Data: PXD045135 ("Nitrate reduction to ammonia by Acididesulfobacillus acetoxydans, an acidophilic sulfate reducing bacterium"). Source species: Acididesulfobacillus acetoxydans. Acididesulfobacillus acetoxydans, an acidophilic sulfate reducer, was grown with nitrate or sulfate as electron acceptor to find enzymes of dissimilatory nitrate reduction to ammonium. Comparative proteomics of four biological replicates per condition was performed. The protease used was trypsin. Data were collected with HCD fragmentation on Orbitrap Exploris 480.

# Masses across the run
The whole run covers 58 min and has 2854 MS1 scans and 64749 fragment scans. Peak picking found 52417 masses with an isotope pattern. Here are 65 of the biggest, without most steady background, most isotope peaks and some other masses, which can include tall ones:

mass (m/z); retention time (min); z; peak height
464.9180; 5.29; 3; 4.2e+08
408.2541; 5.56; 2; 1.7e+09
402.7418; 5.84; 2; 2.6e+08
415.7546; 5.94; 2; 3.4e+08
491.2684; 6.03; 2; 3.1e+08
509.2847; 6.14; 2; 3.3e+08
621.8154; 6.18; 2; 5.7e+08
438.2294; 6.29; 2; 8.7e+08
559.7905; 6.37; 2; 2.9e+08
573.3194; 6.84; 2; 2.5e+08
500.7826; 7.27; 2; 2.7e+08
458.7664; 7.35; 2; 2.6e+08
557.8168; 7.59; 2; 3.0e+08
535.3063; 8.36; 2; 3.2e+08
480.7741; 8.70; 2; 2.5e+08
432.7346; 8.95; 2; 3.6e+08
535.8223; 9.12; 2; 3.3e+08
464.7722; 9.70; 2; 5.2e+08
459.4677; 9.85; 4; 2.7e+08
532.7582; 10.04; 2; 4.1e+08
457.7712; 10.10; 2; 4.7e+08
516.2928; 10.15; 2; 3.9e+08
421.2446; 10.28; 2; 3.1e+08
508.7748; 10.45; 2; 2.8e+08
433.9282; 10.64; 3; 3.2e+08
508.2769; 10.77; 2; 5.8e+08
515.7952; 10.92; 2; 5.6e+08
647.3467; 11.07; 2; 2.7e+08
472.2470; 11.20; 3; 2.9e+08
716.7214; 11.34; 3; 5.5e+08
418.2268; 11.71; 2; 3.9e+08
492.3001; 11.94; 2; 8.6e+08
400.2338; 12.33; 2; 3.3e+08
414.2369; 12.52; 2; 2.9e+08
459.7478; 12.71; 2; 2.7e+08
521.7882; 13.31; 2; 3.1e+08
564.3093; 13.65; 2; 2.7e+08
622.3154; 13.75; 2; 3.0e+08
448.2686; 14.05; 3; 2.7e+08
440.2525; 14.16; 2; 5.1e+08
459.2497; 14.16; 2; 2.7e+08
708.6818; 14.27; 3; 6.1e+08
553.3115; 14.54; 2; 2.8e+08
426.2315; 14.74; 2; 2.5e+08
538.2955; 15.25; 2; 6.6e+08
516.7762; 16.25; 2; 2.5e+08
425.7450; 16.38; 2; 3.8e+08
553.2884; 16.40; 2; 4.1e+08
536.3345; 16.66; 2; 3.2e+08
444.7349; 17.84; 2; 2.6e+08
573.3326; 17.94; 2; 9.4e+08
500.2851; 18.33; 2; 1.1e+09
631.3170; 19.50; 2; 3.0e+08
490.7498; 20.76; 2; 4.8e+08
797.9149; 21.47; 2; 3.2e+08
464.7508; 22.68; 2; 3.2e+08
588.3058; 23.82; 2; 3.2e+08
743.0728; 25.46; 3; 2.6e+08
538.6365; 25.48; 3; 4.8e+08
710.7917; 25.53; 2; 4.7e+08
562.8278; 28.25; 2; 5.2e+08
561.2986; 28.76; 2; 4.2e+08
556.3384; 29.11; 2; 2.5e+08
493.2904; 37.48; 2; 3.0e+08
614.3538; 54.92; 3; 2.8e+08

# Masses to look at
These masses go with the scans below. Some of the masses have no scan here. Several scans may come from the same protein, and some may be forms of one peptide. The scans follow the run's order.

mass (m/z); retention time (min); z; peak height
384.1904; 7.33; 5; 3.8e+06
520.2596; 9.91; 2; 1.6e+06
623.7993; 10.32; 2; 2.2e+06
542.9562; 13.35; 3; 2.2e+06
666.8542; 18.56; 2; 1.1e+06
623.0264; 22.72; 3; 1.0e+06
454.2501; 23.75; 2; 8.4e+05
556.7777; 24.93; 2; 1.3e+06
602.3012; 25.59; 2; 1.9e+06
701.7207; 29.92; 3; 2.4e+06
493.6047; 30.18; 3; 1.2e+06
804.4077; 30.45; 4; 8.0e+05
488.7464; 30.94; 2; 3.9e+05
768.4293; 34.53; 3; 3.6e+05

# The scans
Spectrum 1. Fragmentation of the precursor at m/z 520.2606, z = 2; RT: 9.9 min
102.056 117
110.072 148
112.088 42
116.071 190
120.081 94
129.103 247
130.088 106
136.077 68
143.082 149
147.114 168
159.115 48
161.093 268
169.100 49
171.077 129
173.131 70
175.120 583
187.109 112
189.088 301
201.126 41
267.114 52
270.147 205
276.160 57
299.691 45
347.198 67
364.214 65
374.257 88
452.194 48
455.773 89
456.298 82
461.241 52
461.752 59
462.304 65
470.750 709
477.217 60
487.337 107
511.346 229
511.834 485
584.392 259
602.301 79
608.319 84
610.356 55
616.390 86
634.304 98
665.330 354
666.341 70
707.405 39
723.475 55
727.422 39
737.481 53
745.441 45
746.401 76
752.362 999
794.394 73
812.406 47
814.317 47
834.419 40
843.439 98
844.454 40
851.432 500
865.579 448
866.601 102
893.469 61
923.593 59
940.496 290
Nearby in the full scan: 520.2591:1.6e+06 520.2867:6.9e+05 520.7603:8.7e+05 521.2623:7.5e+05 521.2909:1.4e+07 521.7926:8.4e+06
Peaks accounted for:
- y7, 752.362
- y8, 851.432
- y6, 665.330
- b2, 189.088
- a2, 161.093
- y1-H2O, 129.103
- b3-H2O, 270.147
- y1, 147.114
- b2-H2O, 171.077
- imm E, 102.056
- y1-NH3, 130.088
- imm F, 120.081
- y3, 347.198
- y2, 276.160
- y4, 461.241
Top candidate: STVSGFNAEK
P(correct): 0.99
Also possible: -
Protein: Lactose phosphotransferase system repressor (DEACI_2593, A0A8S0WGI8)

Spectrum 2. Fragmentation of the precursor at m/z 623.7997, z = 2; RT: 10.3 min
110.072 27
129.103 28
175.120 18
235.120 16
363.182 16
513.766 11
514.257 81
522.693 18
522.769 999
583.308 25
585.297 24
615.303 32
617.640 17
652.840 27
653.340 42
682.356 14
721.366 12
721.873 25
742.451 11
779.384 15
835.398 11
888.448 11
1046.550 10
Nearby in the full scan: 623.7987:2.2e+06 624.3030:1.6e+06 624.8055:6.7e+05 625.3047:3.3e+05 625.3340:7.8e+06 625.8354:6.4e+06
Peaks accounted for:
- y9^2, 522.769
- y9-NH3^2, 514.257
- y1, 175.120
- y3, 363.182
- internal PGLREE, 682.356
- y9-H2O^2, 513.766
Top candidate: SDPGLREEMGR
P(correct): 0.75
Also possible: -
Protein: Glycosyl transferase group 1 (DEACI_0250, A0A8S0WKU7), if the peptide is right

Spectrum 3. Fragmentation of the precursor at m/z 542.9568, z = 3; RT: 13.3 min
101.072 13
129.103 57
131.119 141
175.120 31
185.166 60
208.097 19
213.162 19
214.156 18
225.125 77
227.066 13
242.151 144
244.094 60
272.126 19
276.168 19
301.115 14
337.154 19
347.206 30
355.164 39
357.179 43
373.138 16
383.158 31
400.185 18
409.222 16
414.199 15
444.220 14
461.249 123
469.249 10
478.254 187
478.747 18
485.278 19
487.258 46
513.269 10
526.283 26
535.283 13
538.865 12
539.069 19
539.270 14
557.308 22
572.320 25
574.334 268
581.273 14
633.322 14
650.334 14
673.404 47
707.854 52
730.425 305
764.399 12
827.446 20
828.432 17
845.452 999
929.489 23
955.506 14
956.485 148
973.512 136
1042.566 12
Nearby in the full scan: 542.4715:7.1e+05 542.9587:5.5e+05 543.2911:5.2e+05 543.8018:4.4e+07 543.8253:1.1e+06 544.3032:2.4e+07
Peaks accounted for:
- b9, 956.485
- a2, 185.166
- y13^2, 707.854
- y5, 572.320
- y9, 929.489
- b2, 213.162
- y12^2, 650.334
- imm Q, 101.072
- y10, 1042.566
- y14^2, 764.399
- y10-NH3^2, 513.269
Top candidate: VIDQELGSNVGDRKP
P(correct): 0.90
Also possible: -
Protein: Glycosyl transferase group 1 (DEACI_0250, A0A8S0WKU7)
Probable second peptide in the scan: IQDGVLNATR, 2+, precursor 543.80. Ions: y1 175.120, b2 242.151, y2 276.168, y3 347.206, b3 357.179, b4 414.199, y4 461.249, y5 574.334, y6 673.404, y7 730.425, y8 845.452, y9 973.512

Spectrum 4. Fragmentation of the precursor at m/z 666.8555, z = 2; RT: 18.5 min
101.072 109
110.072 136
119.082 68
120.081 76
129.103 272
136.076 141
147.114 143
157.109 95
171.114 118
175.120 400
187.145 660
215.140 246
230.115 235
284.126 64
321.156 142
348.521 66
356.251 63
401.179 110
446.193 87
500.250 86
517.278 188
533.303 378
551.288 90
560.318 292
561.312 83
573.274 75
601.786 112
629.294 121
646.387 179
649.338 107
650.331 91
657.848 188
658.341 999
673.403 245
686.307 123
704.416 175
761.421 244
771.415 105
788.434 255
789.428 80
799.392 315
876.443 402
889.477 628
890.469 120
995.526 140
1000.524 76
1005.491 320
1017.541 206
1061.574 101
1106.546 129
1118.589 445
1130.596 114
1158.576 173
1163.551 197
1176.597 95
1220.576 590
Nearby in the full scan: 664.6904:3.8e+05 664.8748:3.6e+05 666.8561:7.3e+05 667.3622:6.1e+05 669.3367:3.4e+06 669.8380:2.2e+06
Peaks accounted for:
- p-NH3^2, 658.341
- y1, 175.120
- b7, 799.392
- p-H2O^2, 657.848
- y4-NH3, 517.278
- y6, 704.416
- b10, 1158.576
- y2-NH3, 321.156
- imm Y, 136.076
- b9, 995.526
- b6, 686.307
- b5, 629.294
- a10, 1130.596
- b3, 401.179
- y9, 1061.574
- y1-H2O, 157.109
- y10, 1176.597
- b4, 500.250
Top candidate: RDEVEGIPVYR
P(correct): 0.99
Also possible: -
Protein: Glycosyl transferase group 1 (DEACI_0250, A0A8S0WKU7)
Probable second peptide in the scan: IGGTEDDISVTAR, 2+, precursor 667.34. Ions: b2 171.114, y7 761.421, y8 876.443, y9 1005.491, y10 1106.546, y12 1220.576

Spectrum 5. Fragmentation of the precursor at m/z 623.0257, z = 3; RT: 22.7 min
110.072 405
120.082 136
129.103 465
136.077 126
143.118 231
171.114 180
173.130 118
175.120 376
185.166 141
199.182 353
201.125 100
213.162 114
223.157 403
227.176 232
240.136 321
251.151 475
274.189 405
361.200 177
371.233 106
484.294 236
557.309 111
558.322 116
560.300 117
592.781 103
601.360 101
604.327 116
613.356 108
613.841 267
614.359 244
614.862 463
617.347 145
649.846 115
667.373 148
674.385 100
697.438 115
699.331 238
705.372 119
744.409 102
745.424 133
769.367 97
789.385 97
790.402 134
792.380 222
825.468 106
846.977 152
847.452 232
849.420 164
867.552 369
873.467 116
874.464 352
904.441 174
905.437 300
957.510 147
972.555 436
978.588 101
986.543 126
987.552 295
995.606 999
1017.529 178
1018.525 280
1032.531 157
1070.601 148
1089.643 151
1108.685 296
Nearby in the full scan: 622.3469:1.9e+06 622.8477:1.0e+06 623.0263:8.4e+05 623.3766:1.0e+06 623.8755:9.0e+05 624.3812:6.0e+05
Peaks accounted for:
- y1, 175.120
- b16^2, 846.977
- b10, 1070.601
- y6-NH3, 667.373
- b9, 957.510
- p-NH3^3, 617.347
- a2, 173.130
- y5, 613.356
- y15-NH3^2, 825.468
- b2, 201.125
Top candidate: SLTDRGVEVLIANPARR
P(correct): 0.90
Also possible: -
Protein: Lactose phosphotransferase system repressor (DEACI_2593, A0A8S0WGI8)
Probable second peptide in the scan: HLQGLLQIAPR, 2+, precursor 623.38. Ions: b2 251.151, y6 697.438, y8 867.552, y9 995.606, y10 1108.685

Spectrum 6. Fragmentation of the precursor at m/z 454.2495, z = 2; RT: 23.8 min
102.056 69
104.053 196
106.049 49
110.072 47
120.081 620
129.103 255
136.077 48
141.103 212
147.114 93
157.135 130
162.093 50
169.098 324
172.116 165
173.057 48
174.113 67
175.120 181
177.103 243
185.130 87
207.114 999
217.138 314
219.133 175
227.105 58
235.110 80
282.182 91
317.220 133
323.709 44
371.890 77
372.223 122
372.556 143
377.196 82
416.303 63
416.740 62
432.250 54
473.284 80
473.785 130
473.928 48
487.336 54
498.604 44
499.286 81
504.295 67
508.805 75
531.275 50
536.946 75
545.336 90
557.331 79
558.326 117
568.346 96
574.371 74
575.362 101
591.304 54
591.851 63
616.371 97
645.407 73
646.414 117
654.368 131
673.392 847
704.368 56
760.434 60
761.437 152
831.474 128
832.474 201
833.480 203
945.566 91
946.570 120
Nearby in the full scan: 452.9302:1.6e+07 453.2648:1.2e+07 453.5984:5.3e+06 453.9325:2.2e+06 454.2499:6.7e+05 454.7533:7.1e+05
Peaks accounted for:
- a2, 207.114
- y7, 673.392
- imm F, 120.081
- y1-H2O, 129.103
- y3, 317.220
- y6, 616.371
- y1, 147.114
- y5, 545.336
- b2, 235.110
- y4, 432.250
Top candidate: SFGALDGLK
P(correct): 0.99
Also possible: -
Protein: Uroporphyrinogen decarboxylase (DEACI_3311, A0A8S0WHE5)
Probable second peptide in the scan: MLPALADASALKR, 3+, precursor 452.93. Ions: y1 175.120, y3 416.303, y4 487.336, y5 574.371, y6 645.407, y7 760.434, y8 831.474

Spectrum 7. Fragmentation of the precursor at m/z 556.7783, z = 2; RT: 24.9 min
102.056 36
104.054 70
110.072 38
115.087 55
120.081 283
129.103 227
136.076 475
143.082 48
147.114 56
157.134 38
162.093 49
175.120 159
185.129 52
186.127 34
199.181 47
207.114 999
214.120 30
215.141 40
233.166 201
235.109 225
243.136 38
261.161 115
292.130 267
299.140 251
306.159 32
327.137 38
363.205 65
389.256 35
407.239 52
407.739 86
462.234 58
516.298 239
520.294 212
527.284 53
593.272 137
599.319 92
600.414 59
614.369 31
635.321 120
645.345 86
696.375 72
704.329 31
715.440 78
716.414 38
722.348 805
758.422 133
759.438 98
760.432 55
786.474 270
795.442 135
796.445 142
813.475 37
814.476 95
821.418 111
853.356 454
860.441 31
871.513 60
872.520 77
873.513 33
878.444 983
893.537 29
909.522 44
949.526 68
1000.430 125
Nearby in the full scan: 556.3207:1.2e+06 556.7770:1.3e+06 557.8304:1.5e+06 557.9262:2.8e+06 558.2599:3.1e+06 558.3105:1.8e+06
Peaks accounted for:
- a2, 207.114
- y8, 878.444
- y6, 722.348
- imm F, 120.081
- b3, 292.130
- b2, 235.109
- y4, 520.294
- y1, 175.120
- y5, 635.321
- y7, 821.418
- imm M, 104.054
- internal TI, 215.141
- y3, 389.256
- y8-H2O, 860.441
Top candidate: SFGVSDMTIR
P(correct): 0.99
Also possible: -
Protein: Lactose phosphotransferase system repressor (DEACI_2593, A0A8S0WGI8)
Probable second peptide in the scan: AAAAKADPVILEPIMR, 3+, precursor 555.99. Ions: b2 143.082, b3 214.120, y2 306.159, y4 516.298, b7 599.319, y5 645.345, b8 696.375, y6 758.422, b9 795.442, y7 871.513

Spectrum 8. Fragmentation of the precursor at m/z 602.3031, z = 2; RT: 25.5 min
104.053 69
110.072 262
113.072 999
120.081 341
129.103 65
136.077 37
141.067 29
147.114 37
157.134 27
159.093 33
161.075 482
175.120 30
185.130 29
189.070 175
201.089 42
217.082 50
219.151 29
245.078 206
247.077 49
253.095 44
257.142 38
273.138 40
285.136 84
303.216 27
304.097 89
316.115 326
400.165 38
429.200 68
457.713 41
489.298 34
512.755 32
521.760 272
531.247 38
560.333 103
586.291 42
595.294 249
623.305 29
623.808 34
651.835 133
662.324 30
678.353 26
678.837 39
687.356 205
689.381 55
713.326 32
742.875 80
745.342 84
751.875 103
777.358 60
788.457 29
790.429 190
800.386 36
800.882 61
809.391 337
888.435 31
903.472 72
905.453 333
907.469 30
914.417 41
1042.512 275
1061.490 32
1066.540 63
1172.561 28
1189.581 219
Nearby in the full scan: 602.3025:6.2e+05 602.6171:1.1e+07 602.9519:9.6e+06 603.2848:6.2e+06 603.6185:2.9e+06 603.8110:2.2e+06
Peaks accounted for:
- imm H, 110.072
- y7, 903.472
- y8, 1066.540
- a2, 273.138
- b6-H2O^2, 400.165
- imm Y, 136.077
- imm W, 159.093
- y1, 175.120
Top candidate: HYDWQSLVR
P(correct): 0.90
Also possible: -
Protein: Glycosyl transferase group 1 (DEACI_0250, A0A8S0WKU7)
Probable second peptide in the scan: GMDEAIFHDTEAWRK, 3+, precursor 602.62. Ions: y1 147.114, b2 189.070, y2 303.216, b3 304.097, y4 560.333, y7 905.453, y8 1042.512, y9 1189.581

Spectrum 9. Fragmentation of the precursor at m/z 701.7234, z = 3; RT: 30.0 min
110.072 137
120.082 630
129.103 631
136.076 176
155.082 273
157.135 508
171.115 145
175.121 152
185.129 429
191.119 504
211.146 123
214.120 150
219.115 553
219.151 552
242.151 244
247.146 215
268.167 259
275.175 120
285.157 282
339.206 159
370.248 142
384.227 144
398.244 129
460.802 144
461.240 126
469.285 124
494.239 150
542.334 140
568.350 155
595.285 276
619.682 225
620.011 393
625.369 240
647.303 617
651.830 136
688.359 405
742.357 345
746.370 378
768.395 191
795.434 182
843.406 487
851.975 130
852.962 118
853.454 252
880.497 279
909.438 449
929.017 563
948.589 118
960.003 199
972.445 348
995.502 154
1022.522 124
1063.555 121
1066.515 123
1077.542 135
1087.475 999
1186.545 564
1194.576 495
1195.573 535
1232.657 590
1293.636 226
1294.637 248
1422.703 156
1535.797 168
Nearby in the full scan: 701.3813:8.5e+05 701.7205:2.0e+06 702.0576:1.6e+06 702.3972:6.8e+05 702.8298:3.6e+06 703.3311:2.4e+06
Peaks accounted for:
- y1-H2O, 129.103
- imm F, 120.082
- y7, 647.303
- y12, 1232.657
- y19^2, 929.017
- a2, 219.151
- y9, 909.438
- y19^3 iso1, 620.011
- y8, 746.370
- y18^2, 880.497
- internal PGL, 268.167
- y19^3, 619.682
- b2, 247.146
- y16^2, 795.434
- imm Y, 136.076
- internal PGLA, 339.206
- internal SAKP, 384.227
- y17^2, 851.975
- y5, 461.240
- y10, 1022.522
- y3, 275.175
Top candidate: VFPGLASAKPLIYVGEGEGAK
P(correct): 0.99
Also possible: -
Protein: Glycosyl transferase group 1 (DEACI_0250, A0A8S0WKU7)
Probable second peptide in the scan: LAGGVAVIQVGAATETEMKEK, 3+, precursor 701.38. Ions: b2 185.129, b3 242.151, b5 398.244, b7 568.350, y9 1066.515, y11 1194.576, y12 1293.636

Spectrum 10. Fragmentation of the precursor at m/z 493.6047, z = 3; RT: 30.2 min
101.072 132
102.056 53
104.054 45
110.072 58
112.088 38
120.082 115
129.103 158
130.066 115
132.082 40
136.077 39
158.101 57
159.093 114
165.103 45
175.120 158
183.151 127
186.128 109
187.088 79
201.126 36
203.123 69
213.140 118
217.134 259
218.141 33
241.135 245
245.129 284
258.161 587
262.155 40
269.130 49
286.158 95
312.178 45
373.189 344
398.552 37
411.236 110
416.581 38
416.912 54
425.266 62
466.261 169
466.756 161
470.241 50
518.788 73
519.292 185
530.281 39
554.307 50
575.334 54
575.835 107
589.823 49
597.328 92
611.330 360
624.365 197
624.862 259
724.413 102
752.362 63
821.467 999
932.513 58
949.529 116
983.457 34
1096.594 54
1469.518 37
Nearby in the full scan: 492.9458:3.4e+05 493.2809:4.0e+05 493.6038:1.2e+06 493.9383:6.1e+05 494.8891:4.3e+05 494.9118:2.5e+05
Peaks accounted for:
- y7, 821.467
- a2, 258.161
- y5, 611.330
- internal PFQ, 373.189
- internal PF, 245.129
- internal PF-CO, 217.134
- y8-H2O^2, 466.261
- y8-NH3^2, 466.756
- y1, 175.120
- imm Q, 101.072
- y8, 949.529
- imm F, 120.082
- imm W, 159.093
- y7^2, 411.236
- y6, 724.413
- b2, 286.158
- y10^2, 597.328
- y3, 425.266
- y8-NH3, 932.513
- imm H, 110.072
- y9, 1096.594
- imm E, 102.056
- internal PFQP, 470.241
- y4, 554.307
- y2, 312.178
- b4, 530.281
- imm R-NH3, 112.088
- y10^3, 398.552
Top candidate: WVPFQPLGEIHR
P(correct): 0.99
Also possible: -
Protein: Glycosyl transferase group 1 (DEACI_0250, A0A8S0WKU7)

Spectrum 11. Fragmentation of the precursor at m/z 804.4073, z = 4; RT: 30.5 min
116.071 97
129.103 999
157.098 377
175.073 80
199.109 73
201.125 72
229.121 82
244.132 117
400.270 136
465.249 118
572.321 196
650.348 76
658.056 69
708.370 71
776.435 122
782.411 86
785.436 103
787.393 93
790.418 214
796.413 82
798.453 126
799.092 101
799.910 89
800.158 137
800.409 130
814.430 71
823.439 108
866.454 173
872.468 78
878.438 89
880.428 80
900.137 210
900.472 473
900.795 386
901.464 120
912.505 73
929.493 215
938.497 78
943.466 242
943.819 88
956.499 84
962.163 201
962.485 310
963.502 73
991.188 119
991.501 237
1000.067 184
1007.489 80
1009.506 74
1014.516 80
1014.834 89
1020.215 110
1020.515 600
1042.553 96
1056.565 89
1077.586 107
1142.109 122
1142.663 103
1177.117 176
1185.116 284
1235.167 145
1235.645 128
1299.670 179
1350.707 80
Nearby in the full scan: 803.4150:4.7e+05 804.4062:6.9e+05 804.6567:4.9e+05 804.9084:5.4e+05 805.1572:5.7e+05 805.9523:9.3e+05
Compared with scan 3, the neutral mass is about 1587.75 Da heavier. The peaks in common include that scan's y5, y9 and y12^2.
Peaks accounted for:
- a2, 129.103
- y24^3 iso1, 900.472
- b2, 157.098
- y21^2, 1185.116
- y9, 929.493
- y21^3, 790.418
- y24^3, 900.137
- y26^3, 962.163
- y5, 572.321
- y12, 1299.670
- y23^3, 866.454
- p-NH3^4, 800.158
- y3, 400.270
- p-NH3^4 iso1, 800.409
- y9^2, 465.249
- b3, 244.132
- y22^3, 823.439
- y7, 785.436
- y1, 116.071
- p-H2O^4, 799.910
- internal EV, 229.121
- internal SS, 175.073
- y8, 872.468
- y12^2, 650.348
- internal EV-CO, 201.125
Top candidate: GVSSGETEVSEQELRVIDQELGSNVGDRKP
P(correct): 0.99
Also possible: -
Protein: Glycosyl transferase group 1 (DEACI_0250, A0A8S0WKU7)

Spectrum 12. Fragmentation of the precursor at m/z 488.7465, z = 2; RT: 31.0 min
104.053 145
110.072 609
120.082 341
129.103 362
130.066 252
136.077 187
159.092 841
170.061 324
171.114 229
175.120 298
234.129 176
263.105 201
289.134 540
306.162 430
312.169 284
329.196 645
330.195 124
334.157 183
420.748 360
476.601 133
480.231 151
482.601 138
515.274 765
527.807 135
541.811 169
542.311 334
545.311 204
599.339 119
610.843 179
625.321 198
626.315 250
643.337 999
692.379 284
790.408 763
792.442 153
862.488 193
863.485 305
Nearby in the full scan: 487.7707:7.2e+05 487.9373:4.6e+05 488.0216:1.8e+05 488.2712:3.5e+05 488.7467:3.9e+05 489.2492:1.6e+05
Peaks accounted for:
- y5, 643.337
- imm W, 159.092
- y4, 515.274
- y6, 790.408
- y3, 329.196
- a2, 306.162
- imm F, 120.082
- y1, 175.120
- y3-NH3, 312.169
- y5-NH3, 626.315
- b2, 334.157
- p-NH3^2, 480.231
Top candidate: WFQWPGR
P(correct): 0.99
Also possible: -
Protein: Uroporphyrinogen decarboxylase (DEACI_3311, A0A8S0WHE5)

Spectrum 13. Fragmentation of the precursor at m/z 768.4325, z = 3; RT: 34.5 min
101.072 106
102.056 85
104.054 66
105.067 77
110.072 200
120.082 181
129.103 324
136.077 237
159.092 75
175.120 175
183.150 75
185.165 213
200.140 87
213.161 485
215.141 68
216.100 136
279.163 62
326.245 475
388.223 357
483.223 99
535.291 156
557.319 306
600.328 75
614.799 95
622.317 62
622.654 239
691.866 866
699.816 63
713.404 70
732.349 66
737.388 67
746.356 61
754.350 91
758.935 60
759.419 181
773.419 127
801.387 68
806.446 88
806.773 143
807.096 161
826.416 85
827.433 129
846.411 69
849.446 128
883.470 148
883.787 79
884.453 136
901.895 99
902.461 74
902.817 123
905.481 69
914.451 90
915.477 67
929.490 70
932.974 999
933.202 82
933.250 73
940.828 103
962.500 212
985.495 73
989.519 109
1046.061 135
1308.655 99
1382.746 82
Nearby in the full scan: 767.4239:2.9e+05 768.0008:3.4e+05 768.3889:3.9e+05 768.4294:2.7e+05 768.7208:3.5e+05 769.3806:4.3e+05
Peaks accounted for:
- y17^2, 932.974
- y12^2, 691.866
- b2, 213.161
- b3, 326.245
- y4, 557.319
- a2, 185.165
- imm F, 120.082
- y1, 175.120
- y16^2, 884.453
- y19^2, 1046.061
- y15^2, 827.433
- y18^2, 989.519
- imm Q, 101.072
- internal PNGVD, 483.223
- y7, 826.416
- imm E, 102.056
- y4^2, 279.163
Top candidate: LVLLPNGVDPALFQPGDPERR
P(correct): 0.90
Also possible: -
Protein: Glycosyl transferase group 1 (DEACI_0250, A0A8S0WKU7)
Probable second peptide in the scan: SQEEAKQIAQDLGQELFPSGK, 3+, precursor 768.39. Ions: b2 216.100, y4 388.223, y5 535.291, y8 905.481, y9 962.500, b9 985.495

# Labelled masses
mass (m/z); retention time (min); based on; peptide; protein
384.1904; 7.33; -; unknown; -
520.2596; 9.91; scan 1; STVSGFNAEK; Lactose phosphotransferase system repressor (A0A8S0WGI8)
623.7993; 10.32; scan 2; SDPGLREEMGR (uncertain); Glycosyl transferase group 1 (A0A8S0WKU7), if the peptide is right
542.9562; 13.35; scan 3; VIDQELGSNVGDRKP; Glycosyl transferase group 1 (A0A8S0WKU7)
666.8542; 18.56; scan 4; RDEVEGIPVYR; Glycosyl transferase group 1 (A0A8S0WKU7)
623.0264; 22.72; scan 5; SLTDRGVEVLIANPARR; Lactose phosphotransferase system repressor (A0A8S0WGI8)
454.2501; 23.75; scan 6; SFGALDGLK; Uroporphyrinogen decarboxylase (A0A8S0WHE5)
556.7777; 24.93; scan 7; SFGVSDMTIR; Lactose phosphotransferase system repressor (A0A8S0WGI8)
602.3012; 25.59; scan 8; HYDWQSLVR; Glycosyl transferase group 1 (A0A8S0WKU7)
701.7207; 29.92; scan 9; VFPGLASAKPLIYVGEGEGAK; Glycosyl transferase group 1 (A0A8S0WKU7)
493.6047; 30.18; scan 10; WVPFQPLGEIHR; Glycosyl transferase group 1 (A0A8S0WKU7)
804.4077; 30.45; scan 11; GVSSGETEVSEQELRVIDQELGSNVGDRKP; Glycosyl transferase group 1 (A0A8S0WKU7)
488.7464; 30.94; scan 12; WFQWPGR; Uroporphyrinogen decarboxylase (A0A8S0WHE5)
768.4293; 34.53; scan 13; LVLLPNGVDPALFQPGDPERR; Glycosyl transferase group 1 (A0A8S0WKU7)

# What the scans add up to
- Scans 1, 5 and 7: 3 peptides of Lactose phosphotransferase system repressor (DEACI_2593, A0A8S0WGI8). These scans cover residues 27-36, 156-165 and 239-255 of its 259 residues.
- Scans 3, 4, 8, 9, 10, 11 and 13: 7 peptides of Glycosyl transferase group 1 (DEACI_0250, A0A8S0WKU7). These scans cover residues 60-70, 194-214, 286-297, 323-343, 390-398 and 422-451 of its 451 residues. Scan 2 may belong here too.
- Scans 6 and 12: 2 peptides of Uroporphyrinogen decarboxylase (DEACI_3311, A0A8S0WHE5). These scans cover residues 93-99 and 140-148 of its 418 residues.